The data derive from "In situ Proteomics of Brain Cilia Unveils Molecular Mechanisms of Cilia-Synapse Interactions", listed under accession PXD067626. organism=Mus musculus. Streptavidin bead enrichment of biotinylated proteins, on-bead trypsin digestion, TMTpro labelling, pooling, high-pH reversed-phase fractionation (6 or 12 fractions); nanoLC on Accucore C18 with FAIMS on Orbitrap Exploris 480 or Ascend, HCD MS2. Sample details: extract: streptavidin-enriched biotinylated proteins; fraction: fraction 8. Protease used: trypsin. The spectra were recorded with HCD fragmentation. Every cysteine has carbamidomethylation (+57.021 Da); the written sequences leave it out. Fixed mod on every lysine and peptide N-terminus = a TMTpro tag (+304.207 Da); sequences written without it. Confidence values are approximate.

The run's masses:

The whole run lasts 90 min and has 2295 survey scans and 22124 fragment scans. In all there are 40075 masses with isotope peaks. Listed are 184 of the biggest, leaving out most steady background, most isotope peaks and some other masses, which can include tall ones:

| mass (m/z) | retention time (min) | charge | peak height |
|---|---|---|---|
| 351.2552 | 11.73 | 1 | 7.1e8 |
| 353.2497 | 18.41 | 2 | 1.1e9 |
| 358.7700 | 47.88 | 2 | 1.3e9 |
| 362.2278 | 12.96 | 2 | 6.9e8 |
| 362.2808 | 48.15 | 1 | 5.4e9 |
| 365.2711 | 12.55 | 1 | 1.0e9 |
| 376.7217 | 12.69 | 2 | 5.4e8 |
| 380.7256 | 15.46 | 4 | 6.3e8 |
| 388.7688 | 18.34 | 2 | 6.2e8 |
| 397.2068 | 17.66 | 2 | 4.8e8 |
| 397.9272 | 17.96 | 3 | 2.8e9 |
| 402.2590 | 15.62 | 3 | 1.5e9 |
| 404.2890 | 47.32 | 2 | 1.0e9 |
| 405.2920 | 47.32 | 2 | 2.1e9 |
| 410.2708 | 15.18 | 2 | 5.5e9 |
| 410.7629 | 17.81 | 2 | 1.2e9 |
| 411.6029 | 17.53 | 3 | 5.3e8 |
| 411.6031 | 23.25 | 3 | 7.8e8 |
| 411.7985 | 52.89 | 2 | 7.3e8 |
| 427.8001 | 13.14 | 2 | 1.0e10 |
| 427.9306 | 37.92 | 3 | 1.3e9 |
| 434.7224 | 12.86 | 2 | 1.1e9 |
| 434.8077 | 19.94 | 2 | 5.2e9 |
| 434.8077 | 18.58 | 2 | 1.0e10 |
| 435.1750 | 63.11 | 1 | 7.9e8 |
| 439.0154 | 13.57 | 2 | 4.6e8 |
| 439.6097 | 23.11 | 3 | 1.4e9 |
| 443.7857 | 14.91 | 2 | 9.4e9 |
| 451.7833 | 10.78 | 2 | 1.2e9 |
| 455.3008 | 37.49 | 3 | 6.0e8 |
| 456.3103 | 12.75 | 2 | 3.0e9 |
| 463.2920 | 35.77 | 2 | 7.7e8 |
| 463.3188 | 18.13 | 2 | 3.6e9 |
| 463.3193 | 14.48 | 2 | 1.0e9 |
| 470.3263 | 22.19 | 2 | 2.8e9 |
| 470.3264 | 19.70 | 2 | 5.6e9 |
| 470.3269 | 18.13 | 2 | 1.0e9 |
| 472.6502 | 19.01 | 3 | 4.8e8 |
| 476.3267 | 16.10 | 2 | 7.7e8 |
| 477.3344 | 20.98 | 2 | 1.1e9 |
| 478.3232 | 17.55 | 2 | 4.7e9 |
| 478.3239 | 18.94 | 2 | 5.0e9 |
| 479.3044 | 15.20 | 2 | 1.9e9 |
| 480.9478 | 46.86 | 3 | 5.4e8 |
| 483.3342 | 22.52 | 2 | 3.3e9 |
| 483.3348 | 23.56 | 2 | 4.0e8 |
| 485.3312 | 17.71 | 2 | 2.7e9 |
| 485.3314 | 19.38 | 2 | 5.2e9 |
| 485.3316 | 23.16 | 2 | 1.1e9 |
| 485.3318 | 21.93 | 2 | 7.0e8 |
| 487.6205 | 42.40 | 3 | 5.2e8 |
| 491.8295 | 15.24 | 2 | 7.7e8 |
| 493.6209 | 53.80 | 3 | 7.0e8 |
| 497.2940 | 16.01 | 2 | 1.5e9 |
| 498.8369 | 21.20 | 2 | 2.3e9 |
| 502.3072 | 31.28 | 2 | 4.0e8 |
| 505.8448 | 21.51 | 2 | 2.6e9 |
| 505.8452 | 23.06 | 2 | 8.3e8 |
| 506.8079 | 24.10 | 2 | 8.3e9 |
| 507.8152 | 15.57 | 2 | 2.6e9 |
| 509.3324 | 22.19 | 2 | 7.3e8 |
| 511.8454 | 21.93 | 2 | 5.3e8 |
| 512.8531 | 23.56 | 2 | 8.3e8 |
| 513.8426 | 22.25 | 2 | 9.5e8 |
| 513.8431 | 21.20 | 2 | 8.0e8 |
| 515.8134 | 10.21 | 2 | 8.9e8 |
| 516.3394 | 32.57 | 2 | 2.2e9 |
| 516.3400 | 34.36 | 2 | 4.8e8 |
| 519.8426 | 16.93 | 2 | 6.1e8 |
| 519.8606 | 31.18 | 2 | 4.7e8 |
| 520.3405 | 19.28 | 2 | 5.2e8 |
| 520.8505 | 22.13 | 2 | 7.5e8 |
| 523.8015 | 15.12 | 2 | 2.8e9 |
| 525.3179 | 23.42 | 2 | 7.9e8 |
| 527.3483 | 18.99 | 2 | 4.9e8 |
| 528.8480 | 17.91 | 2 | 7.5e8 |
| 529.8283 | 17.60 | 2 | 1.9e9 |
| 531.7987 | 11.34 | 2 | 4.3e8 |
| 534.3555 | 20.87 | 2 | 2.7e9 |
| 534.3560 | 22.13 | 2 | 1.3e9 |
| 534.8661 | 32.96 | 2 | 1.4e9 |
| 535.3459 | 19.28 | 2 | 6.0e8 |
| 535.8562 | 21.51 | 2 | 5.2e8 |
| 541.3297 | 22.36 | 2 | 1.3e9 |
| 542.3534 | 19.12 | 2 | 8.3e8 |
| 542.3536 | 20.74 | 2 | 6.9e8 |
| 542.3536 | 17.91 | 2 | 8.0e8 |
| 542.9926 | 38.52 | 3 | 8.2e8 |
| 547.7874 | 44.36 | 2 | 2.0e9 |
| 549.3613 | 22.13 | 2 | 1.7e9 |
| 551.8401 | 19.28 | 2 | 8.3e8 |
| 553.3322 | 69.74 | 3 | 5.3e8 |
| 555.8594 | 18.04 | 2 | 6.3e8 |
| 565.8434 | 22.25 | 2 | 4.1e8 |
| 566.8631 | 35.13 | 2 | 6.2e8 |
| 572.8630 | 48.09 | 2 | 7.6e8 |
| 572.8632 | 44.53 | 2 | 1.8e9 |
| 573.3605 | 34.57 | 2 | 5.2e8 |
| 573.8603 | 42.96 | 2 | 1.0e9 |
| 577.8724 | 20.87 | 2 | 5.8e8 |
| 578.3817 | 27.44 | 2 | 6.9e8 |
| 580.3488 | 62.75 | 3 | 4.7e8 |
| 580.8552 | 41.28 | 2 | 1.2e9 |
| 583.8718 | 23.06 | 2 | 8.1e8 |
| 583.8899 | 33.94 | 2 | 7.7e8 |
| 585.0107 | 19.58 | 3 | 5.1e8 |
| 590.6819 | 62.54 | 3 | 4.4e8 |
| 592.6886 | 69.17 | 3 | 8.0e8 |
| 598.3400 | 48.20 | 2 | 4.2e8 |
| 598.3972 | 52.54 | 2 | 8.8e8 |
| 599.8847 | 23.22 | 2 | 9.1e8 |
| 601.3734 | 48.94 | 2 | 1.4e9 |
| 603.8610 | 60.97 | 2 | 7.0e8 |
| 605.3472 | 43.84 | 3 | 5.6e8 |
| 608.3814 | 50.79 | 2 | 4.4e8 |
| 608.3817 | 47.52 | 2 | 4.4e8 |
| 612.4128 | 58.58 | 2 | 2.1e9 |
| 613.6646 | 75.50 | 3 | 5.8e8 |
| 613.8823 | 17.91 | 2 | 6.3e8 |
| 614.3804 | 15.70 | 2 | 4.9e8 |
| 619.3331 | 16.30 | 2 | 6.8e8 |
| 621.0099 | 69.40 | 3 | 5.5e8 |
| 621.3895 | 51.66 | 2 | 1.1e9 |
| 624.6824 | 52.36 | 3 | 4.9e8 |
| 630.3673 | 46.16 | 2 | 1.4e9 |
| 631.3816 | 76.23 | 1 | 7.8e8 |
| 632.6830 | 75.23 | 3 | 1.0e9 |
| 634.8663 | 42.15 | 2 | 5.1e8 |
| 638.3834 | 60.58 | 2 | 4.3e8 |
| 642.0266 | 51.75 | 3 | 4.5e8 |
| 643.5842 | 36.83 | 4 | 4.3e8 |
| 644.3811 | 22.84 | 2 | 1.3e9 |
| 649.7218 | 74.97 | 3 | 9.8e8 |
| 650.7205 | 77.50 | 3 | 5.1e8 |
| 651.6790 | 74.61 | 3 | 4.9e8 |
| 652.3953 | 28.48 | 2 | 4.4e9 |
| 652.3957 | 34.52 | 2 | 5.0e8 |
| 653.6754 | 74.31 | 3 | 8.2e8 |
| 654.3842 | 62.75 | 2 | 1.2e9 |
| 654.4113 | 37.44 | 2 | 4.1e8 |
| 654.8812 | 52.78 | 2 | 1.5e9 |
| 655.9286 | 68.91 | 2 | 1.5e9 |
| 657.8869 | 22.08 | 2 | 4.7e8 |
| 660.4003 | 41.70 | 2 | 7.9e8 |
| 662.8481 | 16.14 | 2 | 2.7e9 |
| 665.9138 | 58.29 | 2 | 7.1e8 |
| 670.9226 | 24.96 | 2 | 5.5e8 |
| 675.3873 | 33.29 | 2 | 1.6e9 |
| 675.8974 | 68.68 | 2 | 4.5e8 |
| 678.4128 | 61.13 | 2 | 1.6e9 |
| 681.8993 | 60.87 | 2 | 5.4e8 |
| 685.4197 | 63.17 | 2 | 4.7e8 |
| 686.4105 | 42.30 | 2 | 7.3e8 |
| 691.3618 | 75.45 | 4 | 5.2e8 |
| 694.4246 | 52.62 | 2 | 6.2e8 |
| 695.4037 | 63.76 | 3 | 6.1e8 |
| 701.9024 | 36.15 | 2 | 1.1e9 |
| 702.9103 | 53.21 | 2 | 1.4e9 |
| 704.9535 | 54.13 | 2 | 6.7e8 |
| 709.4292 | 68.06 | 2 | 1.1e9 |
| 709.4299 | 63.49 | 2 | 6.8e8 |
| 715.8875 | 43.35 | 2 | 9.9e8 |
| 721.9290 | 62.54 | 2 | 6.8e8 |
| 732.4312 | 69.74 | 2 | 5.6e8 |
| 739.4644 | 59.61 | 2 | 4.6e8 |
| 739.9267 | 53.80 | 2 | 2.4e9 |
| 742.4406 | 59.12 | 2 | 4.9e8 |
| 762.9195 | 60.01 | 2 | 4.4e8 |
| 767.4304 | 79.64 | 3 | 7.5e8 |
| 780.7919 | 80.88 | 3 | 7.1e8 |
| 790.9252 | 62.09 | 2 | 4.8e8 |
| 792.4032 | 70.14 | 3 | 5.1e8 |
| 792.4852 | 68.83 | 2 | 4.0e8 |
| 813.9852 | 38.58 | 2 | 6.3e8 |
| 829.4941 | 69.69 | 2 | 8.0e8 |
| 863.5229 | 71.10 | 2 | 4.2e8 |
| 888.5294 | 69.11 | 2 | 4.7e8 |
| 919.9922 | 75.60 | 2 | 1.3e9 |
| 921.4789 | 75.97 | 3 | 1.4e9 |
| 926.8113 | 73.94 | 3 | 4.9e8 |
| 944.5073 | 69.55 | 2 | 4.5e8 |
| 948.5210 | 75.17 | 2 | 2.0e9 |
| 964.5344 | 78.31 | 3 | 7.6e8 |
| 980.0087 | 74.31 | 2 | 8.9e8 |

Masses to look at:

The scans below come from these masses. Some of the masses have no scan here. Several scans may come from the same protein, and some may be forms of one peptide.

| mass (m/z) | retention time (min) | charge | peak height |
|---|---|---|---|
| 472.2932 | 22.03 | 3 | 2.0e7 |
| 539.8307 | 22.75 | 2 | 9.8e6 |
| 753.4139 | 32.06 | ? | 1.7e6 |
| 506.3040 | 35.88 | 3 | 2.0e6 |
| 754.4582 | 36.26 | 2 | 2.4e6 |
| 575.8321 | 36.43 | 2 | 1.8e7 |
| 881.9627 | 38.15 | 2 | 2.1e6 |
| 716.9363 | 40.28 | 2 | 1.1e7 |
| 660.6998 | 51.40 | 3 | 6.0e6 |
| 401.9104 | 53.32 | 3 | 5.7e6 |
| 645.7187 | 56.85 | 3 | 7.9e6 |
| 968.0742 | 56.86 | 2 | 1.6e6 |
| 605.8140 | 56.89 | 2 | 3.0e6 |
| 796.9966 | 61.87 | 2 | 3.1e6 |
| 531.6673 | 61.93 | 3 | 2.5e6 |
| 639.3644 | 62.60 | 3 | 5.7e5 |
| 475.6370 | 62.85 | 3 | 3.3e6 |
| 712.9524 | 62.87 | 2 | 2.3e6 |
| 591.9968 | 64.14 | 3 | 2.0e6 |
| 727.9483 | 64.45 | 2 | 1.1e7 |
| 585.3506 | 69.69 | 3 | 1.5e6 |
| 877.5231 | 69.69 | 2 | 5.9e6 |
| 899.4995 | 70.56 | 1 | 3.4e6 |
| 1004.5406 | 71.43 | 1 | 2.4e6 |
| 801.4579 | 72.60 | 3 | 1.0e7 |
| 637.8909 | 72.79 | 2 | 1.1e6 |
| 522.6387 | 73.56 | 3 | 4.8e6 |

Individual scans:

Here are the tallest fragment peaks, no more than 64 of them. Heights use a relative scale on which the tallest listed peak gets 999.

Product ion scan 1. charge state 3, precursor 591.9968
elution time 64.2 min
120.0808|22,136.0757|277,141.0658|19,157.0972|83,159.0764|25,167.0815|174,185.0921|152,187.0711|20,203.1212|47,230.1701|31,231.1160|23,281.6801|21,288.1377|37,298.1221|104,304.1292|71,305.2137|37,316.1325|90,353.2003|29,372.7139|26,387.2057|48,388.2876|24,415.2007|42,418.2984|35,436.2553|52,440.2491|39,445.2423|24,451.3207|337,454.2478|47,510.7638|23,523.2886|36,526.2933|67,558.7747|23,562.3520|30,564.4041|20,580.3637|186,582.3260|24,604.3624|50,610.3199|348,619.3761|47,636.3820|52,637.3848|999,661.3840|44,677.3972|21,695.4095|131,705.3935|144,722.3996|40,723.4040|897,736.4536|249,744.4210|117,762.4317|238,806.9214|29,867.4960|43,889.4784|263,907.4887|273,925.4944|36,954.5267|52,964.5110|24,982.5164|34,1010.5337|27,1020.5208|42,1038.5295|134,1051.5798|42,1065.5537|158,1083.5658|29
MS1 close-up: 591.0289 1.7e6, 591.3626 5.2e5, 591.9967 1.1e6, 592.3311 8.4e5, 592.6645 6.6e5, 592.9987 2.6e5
Proposed peptide: MSSIPSMVGEK - almost certain, 99%
Identified fragments: 157.10 -> int. VG; 159.08 -> int. GE-CO; 167.08 -> int. PS-H2O; 185.09 -> int. PS; 187.07 -> int. GE; 203.12 -> int. MV-CO; 231.12 -> int. MV; 281.68 -> y2-H2O 2+; 288.14 -> int. MVG; 298.12 -> int. PSM-H2O; 305.21 -> cleaved tag; 316.13 -> int. PSM; 415.20 -> int. PSMV; 436.26 -> b1; 451.32 -> y1; 523.29 -> b2; 526.29 -> y7 2+; 562.35 -> y2-H2O; 580.36 -> y2; 582.33 -> a3; 610.32 -> b3; 619.38 -> y3-H2O; 637.38 -> y3; 695.41 -> a4; 705.39 -> b4-H2O; 723.40 -> b4; 736.45 -> y4; 867.50 -> y5; 889.48 -> b6-H2O; 907.49 -> b6; 954.53 -> y6; 1010.53 -> a7; 1020.52 -> b7-H2O; 1038.53 -> b7; 1051.58 -> y7

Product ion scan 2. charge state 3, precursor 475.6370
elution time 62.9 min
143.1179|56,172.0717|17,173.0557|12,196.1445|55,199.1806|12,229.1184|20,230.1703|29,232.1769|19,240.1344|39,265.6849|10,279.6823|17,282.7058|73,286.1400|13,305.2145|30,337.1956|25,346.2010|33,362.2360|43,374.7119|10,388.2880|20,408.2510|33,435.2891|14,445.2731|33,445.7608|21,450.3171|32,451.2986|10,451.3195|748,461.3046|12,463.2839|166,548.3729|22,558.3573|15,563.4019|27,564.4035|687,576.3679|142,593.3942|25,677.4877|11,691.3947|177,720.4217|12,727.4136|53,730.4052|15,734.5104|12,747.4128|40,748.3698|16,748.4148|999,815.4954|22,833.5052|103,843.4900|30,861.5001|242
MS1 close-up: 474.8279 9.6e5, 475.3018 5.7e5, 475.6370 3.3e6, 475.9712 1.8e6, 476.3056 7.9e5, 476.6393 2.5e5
Proposed peptide: GTLDGILK - almost certain, 99%
Identified fragments: 173.06 -> int. DG; 229.12 -> int. LD; 282.71 -> y2 2+; 286.14 -> int. LDG; 305.21 -> cleaved tag; 362.24 -> b1; 435.29 -> a2; 445.27 -> b2-H2O; 451.32 -> y1; 463.28 -> b2; 548.37 -> a3; 558.36 -> b3-H2O; 564.40 -> y2; 576.37 -> b3; 677.49 -> y3; 691.39 -> b4; 720.42 -> a5; 730.41 -> b5-H2O; 734.51 -> y4; 748.41 -> b5; 833.51 -> a6; 843.49 -> b6-H2O; 861.50 -> b6

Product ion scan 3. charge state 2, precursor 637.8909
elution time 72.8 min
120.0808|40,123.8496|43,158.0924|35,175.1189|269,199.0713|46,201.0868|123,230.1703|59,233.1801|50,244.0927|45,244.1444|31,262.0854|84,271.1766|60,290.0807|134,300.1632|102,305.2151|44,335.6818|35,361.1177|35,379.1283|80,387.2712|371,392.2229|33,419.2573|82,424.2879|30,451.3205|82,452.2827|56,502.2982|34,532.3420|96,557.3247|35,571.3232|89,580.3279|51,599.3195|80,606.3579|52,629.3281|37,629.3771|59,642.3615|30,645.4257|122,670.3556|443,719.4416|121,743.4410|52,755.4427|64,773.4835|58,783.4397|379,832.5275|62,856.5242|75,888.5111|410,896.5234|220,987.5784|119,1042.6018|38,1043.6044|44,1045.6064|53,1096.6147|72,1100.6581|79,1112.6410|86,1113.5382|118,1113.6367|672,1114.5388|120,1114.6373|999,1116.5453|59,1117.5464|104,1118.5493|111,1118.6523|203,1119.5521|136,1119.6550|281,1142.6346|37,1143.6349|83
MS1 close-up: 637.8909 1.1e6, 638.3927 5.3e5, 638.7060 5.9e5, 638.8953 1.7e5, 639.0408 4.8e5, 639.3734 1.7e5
Proposed peptide: NLLQDVLR - almost certain, 99%
Identified fragments: 158.09 -> y1-NH3; 175.12 -> y1; 271.18 -> y2-NH3; 305.22 -> cleaved tag; 387.27 -> y3; 419.26 -> b1; 502.30 -> y4; 532.34 -> b2; 629.38 -> p-NH3 2+; 645.43 -> b3; 743.44 -> y6; 773.48 -> b4; 856.52 -> y7; 888.51 -> b5; 987.58 -> b6; 1100.66 -> b7

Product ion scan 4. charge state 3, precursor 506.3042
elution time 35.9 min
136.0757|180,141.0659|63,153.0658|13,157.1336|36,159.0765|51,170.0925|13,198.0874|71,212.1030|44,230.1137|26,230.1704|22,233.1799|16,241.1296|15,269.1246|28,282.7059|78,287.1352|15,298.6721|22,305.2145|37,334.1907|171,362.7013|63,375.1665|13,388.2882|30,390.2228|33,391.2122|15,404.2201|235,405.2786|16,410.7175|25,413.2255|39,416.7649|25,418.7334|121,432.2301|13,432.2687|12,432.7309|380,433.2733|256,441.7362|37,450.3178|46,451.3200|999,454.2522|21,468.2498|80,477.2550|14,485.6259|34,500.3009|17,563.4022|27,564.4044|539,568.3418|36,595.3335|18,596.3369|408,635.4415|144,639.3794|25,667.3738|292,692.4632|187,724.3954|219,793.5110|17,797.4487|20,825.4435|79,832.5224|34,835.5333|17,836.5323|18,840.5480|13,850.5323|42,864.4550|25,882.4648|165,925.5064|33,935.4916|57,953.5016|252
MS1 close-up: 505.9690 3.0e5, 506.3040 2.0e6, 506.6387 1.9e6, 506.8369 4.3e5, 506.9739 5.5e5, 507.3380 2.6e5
Proposed peptide: QYAGTGALK - almost certain, 99%
Identified fragments: 136.08 -> immonium Y; 141.07 -> int. GT-H2O; 159.08 -> int. GT; 212.10 -> int. AGT-H2O; 230.11 -> int. AGT; 282.71 -> y2 2+; 287.14 -> int. AGTG; 305.21 -> cleaved tag; 405.28 -> a1; 416.76 -> y6-H2O 2+; 433.27 -> b1; 451.32 -> y1; 500.30 -> p-H2O 3+; 564.40 -> y2; 568.34 -> a2; 596.34 -> b2; 635.44 -> y3; 639.38 -> a3; 667.37 -> b3; 692.46 -> y4; 724.40 -> b4; 793.51 -> y5; 797.45 -> a5; 825.44 -> b5; 832.52 -> y6-H2O; 850.53 -> y6; 864.46 -> b6-H2O; 882.46 -> b6; 925.51 -> a7; 935.49 -> b7-H2O; 953.50 -> b7

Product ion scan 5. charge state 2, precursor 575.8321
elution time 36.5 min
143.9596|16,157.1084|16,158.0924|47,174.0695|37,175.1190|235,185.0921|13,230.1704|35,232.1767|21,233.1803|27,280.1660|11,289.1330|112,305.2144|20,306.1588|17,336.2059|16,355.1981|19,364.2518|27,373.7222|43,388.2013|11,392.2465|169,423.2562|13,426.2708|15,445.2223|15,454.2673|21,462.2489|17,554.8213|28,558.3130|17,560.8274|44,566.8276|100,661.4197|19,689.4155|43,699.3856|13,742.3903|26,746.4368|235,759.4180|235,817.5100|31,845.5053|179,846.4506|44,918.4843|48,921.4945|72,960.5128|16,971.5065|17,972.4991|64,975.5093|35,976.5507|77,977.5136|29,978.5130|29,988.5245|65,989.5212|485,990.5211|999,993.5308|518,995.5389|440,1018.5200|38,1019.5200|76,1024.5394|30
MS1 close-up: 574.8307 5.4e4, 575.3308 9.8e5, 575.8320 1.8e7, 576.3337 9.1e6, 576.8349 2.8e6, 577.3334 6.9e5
Proposed peptide: SPSLGVMR - almost certain, 98%
Identified fragments: 157.11 -> y1-H2O; 158.09 -> y1-NH3; 175.12 -> y1; 289.13 -> y2-NH3; 305.21 -> cleaved tag; 306.16 -> y2; 355.20 -> int. PSLG; 364.25 -> a1; 388.20 -> y3-NH3; 392.25 -> b1; 445.22 -> y4-NH3; 454.27 -> int. PSLGV; 462.25 -> y4; 566.83 -> p-H2O 2+; 661.42 -> a4; 689.42 -> b4; 742.39 -> y7-NH3; 746.44 -> b5; 759.42 -> y7; 817.51 -> a6; 845.51 -> b6; 976.55 -> b7

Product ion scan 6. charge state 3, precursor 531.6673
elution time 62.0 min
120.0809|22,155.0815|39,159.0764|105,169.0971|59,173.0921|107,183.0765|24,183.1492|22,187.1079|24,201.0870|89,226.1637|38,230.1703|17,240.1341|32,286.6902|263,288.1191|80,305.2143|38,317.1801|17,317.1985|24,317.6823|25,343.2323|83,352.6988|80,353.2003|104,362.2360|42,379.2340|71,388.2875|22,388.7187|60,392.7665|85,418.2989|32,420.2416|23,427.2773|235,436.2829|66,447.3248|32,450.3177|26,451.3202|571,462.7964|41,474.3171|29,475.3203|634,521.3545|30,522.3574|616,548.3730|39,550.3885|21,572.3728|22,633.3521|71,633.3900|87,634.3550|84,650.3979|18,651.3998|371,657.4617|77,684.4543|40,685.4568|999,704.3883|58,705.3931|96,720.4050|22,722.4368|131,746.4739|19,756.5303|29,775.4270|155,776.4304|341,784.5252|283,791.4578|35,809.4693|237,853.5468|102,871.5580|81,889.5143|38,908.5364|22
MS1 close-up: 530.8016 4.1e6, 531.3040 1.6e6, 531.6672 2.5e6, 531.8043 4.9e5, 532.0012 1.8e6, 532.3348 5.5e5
Proposed peptide: GLPLVSAEAK - almost certain, 99%
Identified fragments: 159.08 -> int. SA; 169.10 -> int. VS-H2O; 173.09 -> int. AE-CO; 183.08 -> int. AE-H2O; 187.11 -> int. VS; 201.09 -> int. AE; 226.16 -> y1 2+; 288.12 -> int. SAE; 305.21 -> cleaved tag; 317.20 -> y3-H2O 2+; 362.24 -> b1; 447.32 -> a2; 451.32 -> y1; 475.32 -> b2; 522.36 -> y2; 572.37 -> b3; 633.39 -> y3-H2O; 651.40 -> y3; 657.46 -> a4; 685.46 -> b4; 722.44 -> y4; 756.53 -> a5; 784.53 -> b5; 791.46 -> y5-H2O; 809.47 -> y5; 853.55 -> b6-H2O; 871.56 -> b6; 908.54 -> y6

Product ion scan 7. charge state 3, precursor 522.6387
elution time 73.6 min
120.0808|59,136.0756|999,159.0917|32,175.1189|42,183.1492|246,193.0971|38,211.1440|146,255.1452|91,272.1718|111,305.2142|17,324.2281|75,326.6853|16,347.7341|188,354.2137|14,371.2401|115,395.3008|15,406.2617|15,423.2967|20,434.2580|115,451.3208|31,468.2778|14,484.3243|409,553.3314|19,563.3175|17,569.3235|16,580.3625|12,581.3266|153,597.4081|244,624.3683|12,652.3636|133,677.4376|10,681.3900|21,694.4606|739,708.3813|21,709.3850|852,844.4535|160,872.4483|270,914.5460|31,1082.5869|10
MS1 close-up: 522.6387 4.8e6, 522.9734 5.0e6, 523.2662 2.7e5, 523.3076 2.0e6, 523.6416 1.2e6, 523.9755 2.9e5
Proposed peptide: EFAGYPLLVPR - almost certain, 99%
Identified fragments: 120.08 -> immonium F; 136.08 -> immonium Y; 175.12 -> y1; 183.15 -> int. PL-CO; 211.14 -> int. PL; 255.15 -> y2-NH3; 272.17 -> y2; 305.21 -> cleaved tag; 324.23 -> int. PLL; 347.73 -> y6 2+; 354.21 -> y3-NH3; 371.24 -> y3; 406.26 -> a1; 423.30 -> int. PLLV; 434.26 -> b1; 484.32 -> y4; 553.33 -> a2; 563.32 -> b2-H2O; 581.33 -> b2; 597.41 -> y5; 624.37 -> a3; 652.36 -> b3; 677.44 -> y6-NH3; 681.39 -> a4; 694.46 -> y6; 709.39 -> b4; 844.45 -> a5; 872.45 -> b5; 914.55 -> y8; 1082.59 -> b7

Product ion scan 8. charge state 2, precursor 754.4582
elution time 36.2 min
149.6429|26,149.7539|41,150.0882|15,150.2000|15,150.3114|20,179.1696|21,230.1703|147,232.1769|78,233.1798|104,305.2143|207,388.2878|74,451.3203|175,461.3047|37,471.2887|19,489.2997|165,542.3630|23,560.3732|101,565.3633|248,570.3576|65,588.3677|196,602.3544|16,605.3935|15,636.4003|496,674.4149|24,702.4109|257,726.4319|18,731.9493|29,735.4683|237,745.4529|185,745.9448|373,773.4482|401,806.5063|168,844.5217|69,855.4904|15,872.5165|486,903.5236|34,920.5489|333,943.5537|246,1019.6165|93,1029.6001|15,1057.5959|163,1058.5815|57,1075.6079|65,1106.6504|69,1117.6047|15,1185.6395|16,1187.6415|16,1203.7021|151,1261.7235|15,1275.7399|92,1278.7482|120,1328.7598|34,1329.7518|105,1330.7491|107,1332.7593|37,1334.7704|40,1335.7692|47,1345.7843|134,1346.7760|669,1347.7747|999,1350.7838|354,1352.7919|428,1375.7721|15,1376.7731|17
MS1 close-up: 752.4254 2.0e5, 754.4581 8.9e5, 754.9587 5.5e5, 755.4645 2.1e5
Proposed peptide: PSVNAVANK - almost certain, 99%
Identified fragments: 305.21 -> cleaved tag; 451.32 -> y1; 461.30 -> a2; 471.29 -> b2-H2O; 489.30 -> b2; 560.37 -> a3; 565.36 -> y2; 570.36 -> b3-H2O; 588.37 -> b3; 636.40 -> y3; 674.41 -> a4; 702.41 -> b4; 735.47 -> y4; 745.45 -> p-H2O 2+; 745.94 -> p-NH3 2+; 773.45 -> b5; 806.51 -> y5; 844.52 -> a6; 855.49 -> b6-NH3; 872.52 -> b6; 903.52 -> y6-NH3; 920.55 -> y6; 943.55 -> b7; 1019.62 -> y7; 1029.60 -> a8; 1057.60 -> b8; 1106.65 -> y8

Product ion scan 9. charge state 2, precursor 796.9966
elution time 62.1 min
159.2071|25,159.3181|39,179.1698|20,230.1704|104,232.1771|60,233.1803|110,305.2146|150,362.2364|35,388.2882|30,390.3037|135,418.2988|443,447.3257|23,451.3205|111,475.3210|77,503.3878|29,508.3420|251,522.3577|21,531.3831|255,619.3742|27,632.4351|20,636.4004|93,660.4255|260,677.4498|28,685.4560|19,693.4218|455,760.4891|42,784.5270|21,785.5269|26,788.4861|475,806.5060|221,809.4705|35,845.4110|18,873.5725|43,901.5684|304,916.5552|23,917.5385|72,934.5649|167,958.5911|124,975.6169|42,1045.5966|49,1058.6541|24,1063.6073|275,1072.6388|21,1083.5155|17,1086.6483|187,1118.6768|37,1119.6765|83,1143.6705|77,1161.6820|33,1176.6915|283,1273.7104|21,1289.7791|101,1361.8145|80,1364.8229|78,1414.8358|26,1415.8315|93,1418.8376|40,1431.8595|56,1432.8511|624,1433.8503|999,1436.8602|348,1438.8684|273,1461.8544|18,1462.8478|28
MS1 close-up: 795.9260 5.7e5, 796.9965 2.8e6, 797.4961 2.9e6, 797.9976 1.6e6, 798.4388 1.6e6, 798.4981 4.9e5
The same neutral mass as scan 6, at another charge and at about the same time. Shared peaks include scan 6's b1, b2, b4, b5, y1, y2 and y5.
Proposed peptide: GLPLVSAEAK - highly likely, 90%
Identified fragments: 305.21 -> cleaved tag; 362.24 -> b1; 447.33 -> a2; 451.32 -> y1; 475.32 -> b2; 522.36 -> y2; 685.46 -> b4; 784.53 -> b5; 788.49 -> p-NH3 2+; 809.47 -> y5; 1118.68 -> y8

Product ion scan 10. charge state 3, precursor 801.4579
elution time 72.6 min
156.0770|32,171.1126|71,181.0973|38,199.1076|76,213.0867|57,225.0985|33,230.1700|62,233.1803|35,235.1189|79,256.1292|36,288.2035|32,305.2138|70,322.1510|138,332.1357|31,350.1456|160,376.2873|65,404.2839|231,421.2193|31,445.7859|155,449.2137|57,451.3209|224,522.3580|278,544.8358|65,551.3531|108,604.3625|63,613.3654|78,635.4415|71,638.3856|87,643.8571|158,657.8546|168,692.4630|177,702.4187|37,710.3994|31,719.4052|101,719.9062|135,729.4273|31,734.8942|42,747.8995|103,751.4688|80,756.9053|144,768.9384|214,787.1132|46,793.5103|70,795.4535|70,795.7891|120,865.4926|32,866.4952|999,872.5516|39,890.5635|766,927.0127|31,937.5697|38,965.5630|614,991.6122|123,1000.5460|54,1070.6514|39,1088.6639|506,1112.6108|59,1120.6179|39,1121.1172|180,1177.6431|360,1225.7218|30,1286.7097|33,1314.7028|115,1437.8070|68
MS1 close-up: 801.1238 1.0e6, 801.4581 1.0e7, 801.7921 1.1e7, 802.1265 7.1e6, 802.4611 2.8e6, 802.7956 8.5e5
Proposed peptide: VFSLDVPDHPTPTGLAK - almost certain, 99%
Identified fragments: 171.11 -> int. GL; 181.10 -> int. PT-H2O; 199.11 -> int. PT; 213.09 -> int. PD; 235.12 -> int. HP; 256.13 -> int. PTG; 305.21 -> cleaved tag; 350.15 -> int. PDH; 376.29 -> a1; 404.28 -> b1; 445.79 -> y6 2+; 449.21 -> int. VPDH; 451.32 -> y1; 522.36 -> y2; 544.84 -> y8 2+; 551.35 -> b2; 604.36 -> y9-H2O 2+; 613.37 -> y9 2+; 635.44 -> y3; 638.39 -> b3; 657.85 -> b9 2+; 692.46 -> y4; 710.40 -> y11-H2O 2+; 719.41 -> y11 2+; 719.91 -> y11 2+ 13C; 747.90 -> b11-H2O 2+; 751.47 -> b4; 756.91 -> b11 2+; 768.94 -> y12 2+; 793.51 -> y5; 795.45 -> p-H2O 3+; 795.79 -> p-NH3 3+; 866.50 -> b5; 872.55 -> y6-H2O; 890.56 -> y6; 937.57 -> a6; 965.56 -> b6; 991.61 -> y7; 1070.65 -> y8-H2O; 1088.66 -> y8; 1177.64 -> b8; 1225.72 -> y9; 1286.71 -> a9; 1314.70 -> b9; 1437.81 -> y11

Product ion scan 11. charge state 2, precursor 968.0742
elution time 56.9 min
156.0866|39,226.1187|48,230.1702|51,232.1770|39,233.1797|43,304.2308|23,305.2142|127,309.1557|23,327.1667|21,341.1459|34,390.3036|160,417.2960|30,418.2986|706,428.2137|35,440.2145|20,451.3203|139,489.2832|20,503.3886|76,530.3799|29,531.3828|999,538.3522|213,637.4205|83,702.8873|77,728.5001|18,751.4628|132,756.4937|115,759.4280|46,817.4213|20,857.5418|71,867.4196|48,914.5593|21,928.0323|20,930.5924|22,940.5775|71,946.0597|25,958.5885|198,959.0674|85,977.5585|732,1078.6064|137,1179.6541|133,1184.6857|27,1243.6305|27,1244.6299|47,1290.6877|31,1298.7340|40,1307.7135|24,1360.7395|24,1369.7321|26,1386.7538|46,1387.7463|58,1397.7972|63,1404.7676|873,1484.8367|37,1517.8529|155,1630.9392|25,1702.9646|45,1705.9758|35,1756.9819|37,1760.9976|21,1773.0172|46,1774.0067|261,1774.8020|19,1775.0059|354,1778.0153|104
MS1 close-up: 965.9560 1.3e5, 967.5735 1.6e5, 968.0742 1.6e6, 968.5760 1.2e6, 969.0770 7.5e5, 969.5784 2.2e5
Proposed peptide: LLPQTTPENVSK - almost certain, 99%
Identified fragments: 226.12 -> int. PQ; 305.21 -> cleaved tag; 309.16 -> int. PQT-H2O; 327.17 -> int. PQT; 341.15 -> int. PEN; 390.30 -> a1; 418.30 -> b1; 428.21 -> int. PQTT; 440.21 -> int. PENV; 451.32 -> y1; 489.28 -> y6 2+; 503.39 -> a2; 531.38 -> b2; 538.35 -> y2; 637.42 -> y3; 702.89 -> y10 2+; 728.50 -> a4; 751.46 -> y4; 756.49 -> b4; 759.43 -> y11 2+; 857.54 -> b5; 930.59 -> a6; 940.58 -> b6-H2O; 958.59 -> b6; 959.07 -> p-H2O 2+; 977.56 -> y6; 1078.61 -> y7; 1179.65 -> y8; 1184.69 -> b8; 1290.69 -> y9-NH3; 1298.73 -> b9; 1307.71 -> y9; 1386.75 -> y10-H2O; 1387.75 -> y10-NH3; 1397.80 -> b10; 1404.77 -> y10; 1484.84 -> b11; 1517.85 -> y11

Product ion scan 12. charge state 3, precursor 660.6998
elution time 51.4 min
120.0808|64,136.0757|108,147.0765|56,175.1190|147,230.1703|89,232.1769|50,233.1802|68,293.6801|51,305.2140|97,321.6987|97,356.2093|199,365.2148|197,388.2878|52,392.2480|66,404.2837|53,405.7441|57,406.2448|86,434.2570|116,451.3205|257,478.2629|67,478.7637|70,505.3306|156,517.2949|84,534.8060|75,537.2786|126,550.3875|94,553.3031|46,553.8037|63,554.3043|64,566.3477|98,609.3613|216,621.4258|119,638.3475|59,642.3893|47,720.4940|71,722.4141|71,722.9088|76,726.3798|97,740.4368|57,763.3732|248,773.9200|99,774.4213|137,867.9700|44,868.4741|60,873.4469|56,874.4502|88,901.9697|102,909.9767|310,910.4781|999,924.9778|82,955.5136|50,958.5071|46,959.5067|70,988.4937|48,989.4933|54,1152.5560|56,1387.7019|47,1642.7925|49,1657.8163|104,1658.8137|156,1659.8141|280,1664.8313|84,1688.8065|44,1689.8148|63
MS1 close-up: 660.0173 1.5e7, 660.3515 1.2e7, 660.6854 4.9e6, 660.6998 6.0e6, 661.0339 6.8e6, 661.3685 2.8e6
Proposed peptide: EGFFKPEYQAR - almost certain, 99%
Identified fragments: 120.08 -> immonium F; 136.08 -> immonium Y; 175.12 -> y1; 305.21 -> cleaved tag; 434.26 -> b1; 537.28 -> y4; 609.36 -> b5 2+; 638.35 -> b3; 722.41 -> b7 2+; 763.37 -> y6; 773.92 -> y10 2+; 774.42 -> y10 2+ 13C; 867.97 -> b9 2+; 868.47 -> b9 2+ 13C

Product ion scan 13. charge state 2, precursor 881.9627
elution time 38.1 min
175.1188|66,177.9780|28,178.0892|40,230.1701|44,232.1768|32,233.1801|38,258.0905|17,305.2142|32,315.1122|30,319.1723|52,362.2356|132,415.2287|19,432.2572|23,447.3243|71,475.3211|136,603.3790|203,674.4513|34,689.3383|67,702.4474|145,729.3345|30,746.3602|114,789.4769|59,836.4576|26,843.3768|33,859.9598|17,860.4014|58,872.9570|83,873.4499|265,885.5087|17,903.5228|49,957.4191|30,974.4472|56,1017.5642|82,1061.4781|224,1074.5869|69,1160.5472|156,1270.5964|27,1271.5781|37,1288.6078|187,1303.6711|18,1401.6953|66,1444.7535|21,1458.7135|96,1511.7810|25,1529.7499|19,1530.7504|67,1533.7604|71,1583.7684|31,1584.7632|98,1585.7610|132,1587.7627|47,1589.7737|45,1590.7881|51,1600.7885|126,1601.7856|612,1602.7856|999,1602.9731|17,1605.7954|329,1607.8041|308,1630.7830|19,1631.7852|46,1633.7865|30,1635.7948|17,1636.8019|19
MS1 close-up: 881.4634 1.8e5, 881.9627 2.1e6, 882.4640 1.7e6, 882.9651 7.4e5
Proposed peptide: GIQVSNNGPCLGSR - almost certain, 99%
Identified fragments: 175.12 -> y1; 258.09 -> int. PC; 305.21 -> cleaved tag; 315.11 -> int. GPC; 319.17 -> y3; 362.24 -> b1; 415.23 -> y4-NH3; 432.26 -> y4; 447.32 -> a2; 475.32 -> b2; 603.38 -> b3; 674.45 -> a4; 689.34 -> y6; 702.45 -> b4; 729.33 -> y7-NH3; 746.36 -> y7; 789.48 -> b5; 843.38 -> y8-NH3; 860.40 -> y8; 872.96 -> p-H2O 2+; 873.45 -> p-NH3 2+; 885.51 -> b6-H2O; 903.52 -> b6; 957.42 -> y9-NH3; 974.45 -> y9; 1017.56 -> b7; 1061.48 -> y10; 1074.59 -> b8; 1160.55 -> y11; 1270.60 -> y12-H2O; 1271.58 -> y12-NH3; 1288.61 -> y12; 1401.70 -> y13; 1444.75 -> b11

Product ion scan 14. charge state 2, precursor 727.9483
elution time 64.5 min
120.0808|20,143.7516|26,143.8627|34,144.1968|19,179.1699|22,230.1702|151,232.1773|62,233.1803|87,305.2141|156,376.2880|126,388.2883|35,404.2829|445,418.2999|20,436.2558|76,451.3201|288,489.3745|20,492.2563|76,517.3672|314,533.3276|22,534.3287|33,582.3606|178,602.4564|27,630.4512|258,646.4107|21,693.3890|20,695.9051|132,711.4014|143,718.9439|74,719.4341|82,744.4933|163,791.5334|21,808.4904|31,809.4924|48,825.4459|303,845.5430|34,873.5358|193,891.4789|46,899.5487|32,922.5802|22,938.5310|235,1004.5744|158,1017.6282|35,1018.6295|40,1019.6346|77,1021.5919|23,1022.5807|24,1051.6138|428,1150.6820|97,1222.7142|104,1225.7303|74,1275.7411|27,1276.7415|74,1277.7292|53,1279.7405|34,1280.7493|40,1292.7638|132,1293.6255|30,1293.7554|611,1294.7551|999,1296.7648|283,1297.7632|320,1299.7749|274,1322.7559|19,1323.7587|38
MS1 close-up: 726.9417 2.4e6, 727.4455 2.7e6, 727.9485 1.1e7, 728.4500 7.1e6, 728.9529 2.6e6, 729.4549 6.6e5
Proposed peptide: VLLNEMK - almost certain, 99%
Identified fragments: 305.21 -> cleaved tag; 376.29 -> a1; 404.28 -> b1; 451.32 -> y1; 489.37 -> a2; 517.37 -> b2; 582.36 -> y2; 602.46 -> a3; 630.45 -> b3; 693.39 -> y3-H2O; 711.40 -> y3; 718.94 -> p-H2O 2+; 719.43 -> p-NH3 2+; 744.49 -> b4; 825.45 -> y4; 845.54 -> a5; 873.54 -> b5; 938.53 -> y5; 1004.57 -> b6; 1051.61 -> y6

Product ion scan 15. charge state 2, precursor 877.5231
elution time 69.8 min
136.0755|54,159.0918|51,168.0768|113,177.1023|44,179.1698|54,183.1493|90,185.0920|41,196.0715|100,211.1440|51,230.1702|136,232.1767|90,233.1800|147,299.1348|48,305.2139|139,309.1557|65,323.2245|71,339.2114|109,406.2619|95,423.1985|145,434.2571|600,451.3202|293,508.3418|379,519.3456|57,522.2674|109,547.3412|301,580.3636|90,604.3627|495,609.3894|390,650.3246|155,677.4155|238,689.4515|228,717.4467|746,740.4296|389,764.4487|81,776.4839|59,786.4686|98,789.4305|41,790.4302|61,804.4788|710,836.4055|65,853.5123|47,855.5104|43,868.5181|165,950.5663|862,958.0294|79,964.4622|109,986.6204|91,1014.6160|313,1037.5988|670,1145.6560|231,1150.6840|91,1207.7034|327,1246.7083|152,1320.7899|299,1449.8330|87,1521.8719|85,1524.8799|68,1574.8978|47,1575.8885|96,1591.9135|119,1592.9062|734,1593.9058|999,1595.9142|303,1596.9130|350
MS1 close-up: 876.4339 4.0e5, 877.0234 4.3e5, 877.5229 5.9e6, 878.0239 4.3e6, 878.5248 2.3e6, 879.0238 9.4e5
Proposed peptide: ELGISPIMTGK - almost certain, 99%
Identified fragments: 183.15 -> int. PI-CO; 185.09 -> int. SP; 211.14 -> int. PI; 305.21 -> cleaved tag; 406.26 -> a1; 434.26 -> b1; 451.32 -> y1; 508.34 -> y2; 519.35 -> a2; 547.34 -> b2; 604.36 -> b3; 609.39 -> y3; 689.45 -> a4; 717.45 -> b4; 740.43 -> y4; 776.48 -> a5; 786.47 -> b5-H2O; 804.48 -> b5; 853.51 -> y5; 868.52 -> p-H2O 2+; 950.57 -> y6; 986.62 -> a7; 1014.62 -> b7; 1037.60 -> y7; 1145.66 -> b8; 1150.68 -> y8; 1207.70 -> y9; 1246.71 -> b9; 1320.79 -> y10

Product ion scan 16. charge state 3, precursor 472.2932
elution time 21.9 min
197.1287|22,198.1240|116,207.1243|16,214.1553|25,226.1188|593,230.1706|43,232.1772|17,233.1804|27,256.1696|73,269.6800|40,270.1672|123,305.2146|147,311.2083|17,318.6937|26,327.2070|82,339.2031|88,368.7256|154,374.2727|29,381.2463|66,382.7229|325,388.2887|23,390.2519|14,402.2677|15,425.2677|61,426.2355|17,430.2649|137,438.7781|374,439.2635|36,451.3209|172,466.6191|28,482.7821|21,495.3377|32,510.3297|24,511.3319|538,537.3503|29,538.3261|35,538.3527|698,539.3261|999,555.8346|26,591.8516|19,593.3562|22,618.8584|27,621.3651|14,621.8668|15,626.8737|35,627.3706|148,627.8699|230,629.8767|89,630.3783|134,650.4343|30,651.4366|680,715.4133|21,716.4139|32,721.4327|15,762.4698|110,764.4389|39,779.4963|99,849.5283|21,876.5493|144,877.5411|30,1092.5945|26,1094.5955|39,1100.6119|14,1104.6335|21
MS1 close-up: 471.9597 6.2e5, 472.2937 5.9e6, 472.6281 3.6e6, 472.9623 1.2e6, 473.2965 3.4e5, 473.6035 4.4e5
Proposed peptide: PHPQISK - almost certain, 99%
Identified fragments: 198.12 -> int. PQ-CO; 226.12 -> int. PQ; 269.68 -> y2 2+; 270.17 -> b2 2+; 305.21 -> cleaved tag; 318.69 -> b3 2+; 339.20 -> int. PQI; 374.27 -> a1; 381.25 -> y4-H2O 2+; 382.72 -> b4 2+; 390.25 -> y4 2+; 402.27 -> b1; 426.24 -> int. PQIS; 438.78 -> y5 2+; 439.26 -> b5 2+; 451.32 -> y1; 466.62 -> p-NH3 3+; 482.78 -> b6 2+; 511.33 -> a2; 538.35 -> y2; 539.33 -> b2; 651.44 -> y3; 762.47 -> y4-NH3; 764.44 -> b4; 779.50 -> y4; 876.55 -> y5

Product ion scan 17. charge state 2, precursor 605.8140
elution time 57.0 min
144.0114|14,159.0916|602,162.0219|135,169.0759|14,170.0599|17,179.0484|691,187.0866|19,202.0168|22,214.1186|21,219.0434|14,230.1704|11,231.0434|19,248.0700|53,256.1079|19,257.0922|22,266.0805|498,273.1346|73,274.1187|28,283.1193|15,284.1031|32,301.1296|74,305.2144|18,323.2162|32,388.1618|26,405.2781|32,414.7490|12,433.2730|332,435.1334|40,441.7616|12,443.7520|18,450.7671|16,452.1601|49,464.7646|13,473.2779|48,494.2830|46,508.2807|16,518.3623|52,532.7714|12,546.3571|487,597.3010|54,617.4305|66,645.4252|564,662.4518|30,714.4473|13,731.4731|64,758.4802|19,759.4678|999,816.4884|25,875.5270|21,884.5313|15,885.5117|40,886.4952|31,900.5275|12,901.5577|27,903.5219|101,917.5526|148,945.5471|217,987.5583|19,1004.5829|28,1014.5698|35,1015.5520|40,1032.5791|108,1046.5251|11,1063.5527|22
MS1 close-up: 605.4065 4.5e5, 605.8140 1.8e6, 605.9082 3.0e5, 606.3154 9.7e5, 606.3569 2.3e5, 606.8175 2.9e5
Proposed peptide: QLVNWSC - almost certain, 99%
Identified fragments: 159.09 -> immonium W; 179.05 -> y1; 214.12 -> int. VN; 248.07 -> y2-H2O; 256.11 -> int. WS-H2O; 266.08 -> y2; 273.13 -> int. NW-CO; 274.12 -> int. WS; 301.13 -> int. NW; 305.21 -> cleaved tag; 388.16 -> int. NWS; 405.28 -> a1; 433.27 -> b1; 452.16 -> y3; 518.36 -> a2; 546.36 -> b2; 597.30 -> p-NH3 2+; 617.43 -> a3; 645.43 -> b3; 731.47 -> a4; 759.47 -> b4; 917.55 -> a5; 945.55 -> b5; 1004.58 -> a6; 1014.57 -> b6-H2O; 1015.55 -> b6-NH3; 1032.58 -> b6

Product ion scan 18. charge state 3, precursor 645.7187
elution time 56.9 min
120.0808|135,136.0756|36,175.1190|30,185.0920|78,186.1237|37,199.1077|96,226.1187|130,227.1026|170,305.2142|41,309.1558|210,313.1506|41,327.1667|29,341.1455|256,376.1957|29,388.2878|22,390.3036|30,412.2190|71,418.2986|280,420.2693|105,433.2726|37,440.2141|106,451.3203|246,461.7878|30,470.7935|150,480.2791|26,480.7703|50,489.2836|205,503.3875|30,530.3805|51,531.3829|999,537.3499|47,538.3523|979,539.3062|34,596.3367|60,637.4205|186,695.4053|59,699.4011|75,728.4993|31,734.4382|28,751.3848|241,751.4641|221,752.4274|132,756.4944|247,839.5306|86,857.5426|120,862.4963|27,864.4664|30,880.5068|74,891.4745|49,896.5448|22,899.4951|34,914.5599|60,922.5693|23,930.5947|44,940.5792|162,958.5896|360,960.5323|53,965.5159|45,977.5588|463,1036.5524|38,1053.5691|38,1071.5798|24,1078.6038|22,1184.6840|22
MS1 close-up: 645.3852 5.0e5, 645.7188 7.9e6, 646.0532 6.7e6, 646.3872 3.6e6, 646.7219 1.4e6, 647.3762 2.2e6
Same neutral mass as scan 11, at another charge and at about the same time. Recurring here: scan 11's b8, y1, y2, y3, y4, y6, y6 2+ and y7.
Proposed peptide: LLPQTTPENVSK - almost certain, 99%
Identified fragments: 199.11 -> int. TP; 226.12 -> int. PQ; 227.10 -> int. PE; 305.21 -> cleaved tag; 309.16 -> int. PQT-H2O; 327.17 -> int. PQT; 341.15 -> int. PEN; 390.30 -> a1; 418.30 -> b1; 440.21 -> int. PENV; 451.32 -> y1; 480.28 -> y6-H2O 2+; 480.77 -> y6-NH3 2+; 489.28 -> y6 2+; 503.39 -> a2; 531.38 -> b2; 538.35 -> y2; 637.42 -> y3; 728.50 -> a4; 734.44 -> y4-NH3; 751.46 -> y4; 756.49 -> b4; 839.53 -> b5-H2O; 857.54 -> b5; 862.50 -> y5-H2O; 880.51 -> y5; 930.59 -> a6; 940.58 -> b6-H2O; 958.59 -> b6; 960.53 -> y6-NH3; 977.56 -> y6; 1078.60 -> y7; 1184.68 -> b8

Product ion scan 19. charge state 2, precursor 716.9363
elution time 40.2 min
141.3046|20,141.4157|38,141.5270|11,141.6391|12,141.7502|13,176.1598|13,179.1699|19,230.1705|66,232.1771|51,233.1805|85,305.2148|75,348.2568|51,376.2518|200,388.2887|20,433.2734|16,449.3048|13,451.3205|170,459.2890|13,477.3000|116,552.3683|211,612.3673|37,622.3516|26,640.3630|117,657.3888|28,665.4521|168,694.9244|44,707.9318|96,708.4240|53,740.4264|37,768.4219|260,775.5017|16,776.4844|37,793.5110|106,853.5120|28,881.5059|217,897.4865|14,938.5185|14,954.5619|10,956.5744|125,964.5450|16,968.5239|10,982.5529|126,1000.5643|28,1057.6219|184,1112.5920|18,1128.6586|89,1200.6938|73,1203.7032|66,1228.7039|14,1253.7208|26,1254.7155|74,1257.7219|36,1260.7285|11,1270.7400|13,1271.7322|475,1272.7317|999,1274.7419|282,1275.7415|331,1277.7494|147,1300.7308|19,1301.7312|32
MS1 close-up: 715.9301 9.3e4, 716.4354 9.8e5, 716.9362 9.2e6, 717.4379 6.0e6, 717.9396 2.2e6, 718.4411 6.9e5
Proposed peptide: ATYQLTK - almost certain, 99%
Identified fragments: 305.21 -> cleaved tag; 348.26 -> a1; 376.25 -> b1; 449.30 -> a2; 451.32 -> y1; 459.29 -> b2-H2O; 477.30 -> b2; 552.37 -> y2; 612.37 -> a3; 622.35 -> b3-H2O; 640.36 -> b3; 665.45 -> y3; 707.93 -> p-H2O 2+; 708.42 -> p-NH3 2+; 740.43 -> a4; 768.42 -> b4; 775.50 -> y4-H2O; 776.48 -> y4-NH3; 793.51 -> y4; 853.51 -> a5; 881.51 -> b5; 954.56 -> a6; 956.57 -> y5; 964.55 -> b6-H2O; 982.55 -> b6; 1057.62 -> y6

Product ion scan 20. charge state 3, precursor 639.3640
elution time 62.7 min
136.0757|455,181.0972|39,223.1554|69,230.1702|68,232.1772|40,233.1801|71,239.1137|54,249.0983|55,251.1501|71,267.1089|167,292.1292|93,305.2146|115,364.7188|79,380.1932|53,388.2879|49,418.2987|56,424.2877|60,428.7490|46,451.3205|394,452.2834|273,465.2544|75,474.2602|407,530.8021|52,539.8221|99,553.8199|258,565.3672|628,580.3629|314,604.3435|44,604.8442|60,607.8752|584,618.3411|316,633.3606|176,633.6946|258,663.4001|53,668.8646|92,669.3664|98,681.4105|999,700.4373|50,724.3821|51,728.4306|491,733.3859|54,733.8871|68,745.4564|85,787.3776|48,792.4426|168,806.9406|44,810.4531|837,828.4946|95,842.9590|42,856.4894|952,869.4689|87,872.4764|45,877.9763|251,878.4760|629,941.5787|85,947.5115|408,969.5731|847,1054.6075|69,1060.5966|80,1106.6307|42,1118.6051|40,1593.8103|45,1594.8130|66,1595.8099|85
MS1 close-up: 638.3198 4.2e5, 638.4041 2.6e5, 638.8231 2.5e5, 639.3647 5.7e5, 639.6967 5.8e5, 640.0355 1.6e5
Proposed peptide: FLYQLHETEK - almost certain, 99%
Identified fragments: 136.08 -> immonium Y; 223.16 -> int. LH-CO; 239.11 -> int. HE-CO; 249.10 -> int. HE-H2O; 251.15 -> int. LH; 267.11 -> int. HE; 292.13 -> int. YQ; 305.21 -> cleaved tag; 380.19 -> int. LHE; 424.29 -> a1; 451.32 -> y1; 452.28 -> b1; 465.25 -> y5-H2O 2+; 474.26 -> y5 2+; 530.80 -> y6 2+; 553.82 -> b6 2+; 565.37 -> b2; 580.36 -> y2; 618.34 -> b7 2+; 633.36 -> p-H2O 3+; 633.69 -> p-NH3 3+; 663.40 -> y3-H2O; 668.86 -> b8 2+; 669.37 -> b8 2+ 13C; 681.41 -> y3; 700.44 -> a3; 724.38 -> b9-H2O 2+; 728.43 -> b3; 733.39 -> b9 2+; 733.89 -> b9 2+ 13C; 792.44 -> y4-H2O; 810.45 -> y4; 828.49 -> a4; 856.49 -> b4; 941.58 -> a5; 947.51 -> y5; 969.57 -> b5; 1060.60 -> y6; 1106.63 -> b6

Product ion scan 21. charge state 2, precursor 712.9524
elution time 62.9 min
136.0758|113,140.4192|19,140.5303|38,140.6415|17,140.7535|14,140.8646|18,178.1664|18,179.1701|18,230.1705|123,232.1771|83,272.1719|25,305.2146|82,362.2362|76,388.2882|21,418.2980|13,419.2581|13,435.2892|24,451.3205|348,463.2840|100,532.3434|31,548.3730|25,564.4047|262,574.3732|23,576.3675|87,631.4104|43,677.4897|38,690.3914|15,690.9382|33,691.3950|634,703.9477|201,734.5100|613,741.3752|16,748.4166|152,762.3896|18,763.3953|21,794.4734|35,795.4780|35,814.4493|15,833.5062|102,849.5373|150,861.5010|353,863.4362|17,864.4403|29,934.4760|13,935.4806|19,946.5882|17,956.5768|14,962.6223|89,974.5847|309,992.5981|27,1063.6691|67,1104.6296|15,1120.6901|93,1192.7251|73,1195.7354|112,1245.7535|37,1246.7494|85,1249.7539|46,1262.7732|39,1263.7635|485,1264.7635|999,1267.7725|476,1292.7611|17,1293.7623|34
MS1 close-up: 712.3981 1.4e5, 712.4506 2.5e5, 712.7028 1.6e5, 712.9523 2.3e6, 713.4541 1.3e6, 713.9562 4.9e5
The same neutral mass as scan 2, at another charge and at about the same time. Recurring here: that scan's b3, b4, b5, b6, y1, y2, y3 and y4.
Proposed peptide: GTLDGILK - almost certain, 99%
Identified fragments: 305.21 -> cleaved tag; 362.24 -> b1; 435.29 -> a2; 451.32 -> y1; 463.28 -> b2; 532.34 -> y7 2+; 548.37 -> a3; 564.40 -> y2; 576.37 -> b3; 677.49 -> y3; 691.40 -> b4; 703.95 -> p-H2O 2+; 734.51 -> y4; 748.42 -> b5; 833.51 -> a6; 849.54 -> y5; 861.50 -> b6; 946.59 -> a7; 956.58 -> b7-H2O; 962.62 -> y6; 974.58 -> b7; 1063.67 -> y7

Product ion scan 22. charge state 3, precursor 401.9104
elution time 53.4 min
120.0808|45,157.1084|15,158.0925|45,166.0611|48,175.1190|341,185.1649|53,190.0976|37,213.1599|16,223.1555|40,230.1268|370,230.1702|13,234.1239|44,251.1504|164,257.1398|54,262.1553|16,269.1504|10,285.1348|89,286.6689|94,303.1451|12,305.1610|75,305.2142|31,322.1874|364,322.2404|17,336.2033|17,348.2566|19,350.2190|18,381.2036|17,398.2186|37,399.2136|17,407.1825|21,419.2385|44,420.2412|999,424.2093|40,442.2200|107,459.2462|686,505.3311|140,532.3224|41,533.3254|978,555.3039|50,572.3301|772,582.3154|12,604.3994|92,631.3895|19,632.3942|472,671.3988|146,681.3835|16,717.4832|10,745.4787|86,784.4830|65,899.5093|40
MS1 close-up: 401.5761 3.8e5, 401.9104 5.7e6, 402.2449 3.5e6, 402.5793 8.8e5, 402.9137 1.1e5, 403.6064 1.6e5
Proposed peptide: DLVLHFR - almost certain, 99%
Identified fragments: 120.08 -> immonium F; 157.11 -> y1-H2O; 158.09 -> y1-NH3; 175.12 -> y1; 185.16 -> int. LV-CO; 213.16 -> int. LV; 223.16 -> int. LH-CO; 230.13 -> y3 2+; 251.15 -> int. LH; 257.14 -> int. HF-CO; 285.13 -> int. HF; 286.67 -> y4 2+; 305.16 -> y2-NH3; 305.21 -> cleaved tag; 322.19 -> y2; 336.20 -> y5 2+; 350.22 -> int. VLH; 398.22 -> int. LHF; 420.24 -> b1; 442.22 -> y3-NH3; 459.25 -> y3; 505.33 -> a2; 533.33 -> b2; 555.30 -> y4-NH3; 572.33 -> y4; 604.40 -> a3; 632.39 -> b3; 671.40 -> y5; 717.48 -> a4; 745.48 -> b4; 784.48 -> y6

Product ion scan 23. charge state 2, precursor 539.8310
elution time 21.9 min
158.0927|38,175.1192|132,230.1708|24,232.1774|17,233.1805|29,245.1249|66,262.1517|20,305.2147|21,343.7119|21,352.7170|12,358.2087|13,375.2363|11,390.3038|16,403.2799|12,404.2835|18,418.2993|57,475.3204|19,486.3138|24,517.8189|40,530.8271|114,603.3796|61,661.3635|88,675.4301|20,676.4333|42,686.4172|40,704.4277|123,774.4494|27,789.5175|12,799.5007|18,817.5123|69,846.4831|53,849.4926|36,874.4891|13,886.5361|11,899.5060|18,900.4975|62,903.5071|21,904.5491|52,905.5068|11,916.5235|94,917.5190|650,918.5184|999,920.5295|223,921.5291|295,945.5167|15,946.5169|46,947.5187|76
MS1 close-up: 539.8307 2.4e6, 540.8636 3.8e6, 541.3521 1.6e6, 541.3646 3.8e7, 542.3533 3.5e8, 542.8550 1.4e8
Proposed peptide: LGQTISR - almost certain, 99%
Identified fragments: 158.09 -> y1-NH3; 175.12 -> y1; 245.12 -> y2-NH3; 262.15 -> y2; 305.21 -> cleaved tag; 358.21 -> y3-NH3; 375.24 -> y3; 390.30 -> a1; 418.30 -> b1; 475.32 -> b2; 530.83 -> p-H2O 2+; 603.38 -> b3; 661.36 -> y6; 676.43 -> a4; 686.42 -> b4-H2O; 704.43 -> b4; 789.52 -> a5; 799.50 -> b5-H2O; 817.51 -> b5; 886.54 -> b6-H2O; 904.55 -> b6

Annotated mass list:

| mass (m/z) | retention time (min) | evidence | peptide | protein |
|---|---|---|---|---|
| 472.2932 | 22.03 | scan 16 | PHPQISK | Sacm1l |
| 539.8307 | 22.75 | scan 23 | LGQTISR | Mical3 |
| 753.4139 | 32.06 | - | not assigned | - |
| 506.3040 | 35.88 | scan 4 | QYAGTGALK | Sacm1l |
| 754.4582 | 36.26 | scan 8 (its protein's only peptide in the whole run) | PSVNAVANK | Mtmr2 (or a close relative) (rests on one peptide) |
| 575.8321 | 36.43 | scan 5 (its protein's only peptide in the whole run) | SPSLGVMR | Fn3k (rests on one peptide) |
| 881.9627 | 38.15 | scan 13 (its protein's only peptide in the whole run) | GIQVSNNGPCLGSR | Acsl1 (rests on one peptide) |
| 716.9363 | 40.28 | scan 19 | ATYQLTK | Vars2 |
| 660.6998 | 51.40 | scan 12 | EGFFKPEYQAR | Vars2 |
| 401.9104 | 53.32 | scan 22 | DLVLHFR | Avl9 |
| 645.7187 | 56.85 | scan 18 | LLPQTTPENVSK | Mical3 |
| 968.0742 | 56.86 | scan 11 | LLPQTTPENVSK | Mical3 |
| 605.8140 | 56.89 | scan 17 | QLVNWSC | Vars2 |
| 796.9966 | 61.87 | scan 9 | GLPLVSAEAK | Mical3 |
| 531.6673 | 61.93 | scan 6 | GLPLVSAEAK | Mical3 |
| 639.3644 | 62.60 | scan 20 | FLYQLHETEK | Snrnp200 |
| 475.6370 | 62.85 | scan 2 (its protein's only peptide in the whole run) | GTLDGILK | Slc25a14 (rests on one peptide) |
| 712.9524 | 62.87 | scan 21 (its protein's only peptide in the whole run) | GTLDGILK | Slc25a14 (rests on one peptide) |
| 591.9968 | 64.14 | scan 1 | MSSIPSMVGEK | Elfn2 |
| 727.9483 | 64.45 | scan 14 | VLLNEMK | Ampd2 |
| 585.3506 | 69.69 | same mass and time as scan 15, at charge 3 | ELGISPIMTGK | Mical3 |
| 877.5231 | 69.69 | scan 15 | ELGISPIMTGK | Mical3 |
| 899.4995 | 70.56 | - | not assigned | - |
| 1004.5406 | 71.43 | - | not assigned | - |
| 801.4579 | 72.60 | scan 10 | VFSLDVPDHPTPTGLAK | Elfn2 |
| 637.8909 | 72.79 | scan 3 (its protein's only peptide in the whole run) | NLLQDVLR | Fcsk (rests on one peptide) |
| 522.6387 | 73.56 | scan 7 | EFAGYPLLVPR | Elfn2 |

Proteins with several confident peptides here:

- Scans 1, 7 and 10: 3 peptides of Protein phosphatase 1 regulatory subunit 29 (Elfn2, Q68FM6). These scans cover residues 220-230, 470-480 and 645-661 of its 823 residues.
- Scans 4 and 16: 2 peptides of Phosphatidylinositol-3-phosphatase SAC1 (Sacm1l, Q9EP69). These scans cover residues 274-280 and 448-456 of its 587 residues.
- Scans 6, 9, 11, 15, 18 and 23: 4 peptides of [F-actin]-monooxygenase MICAL3 (Mical3, Q8CJ19). These scans cover residues 447-458, 589-599, 657-663 and 1577-1586 of its 1993 residues.
- Scans 12, 17 and 19: 3 peptides of Valine--tRNA ligase, mitochondrial (Vars2, Q3U2A8). These scans cover residues 120-130, 275-281 and 919-925 of its 1060 residues.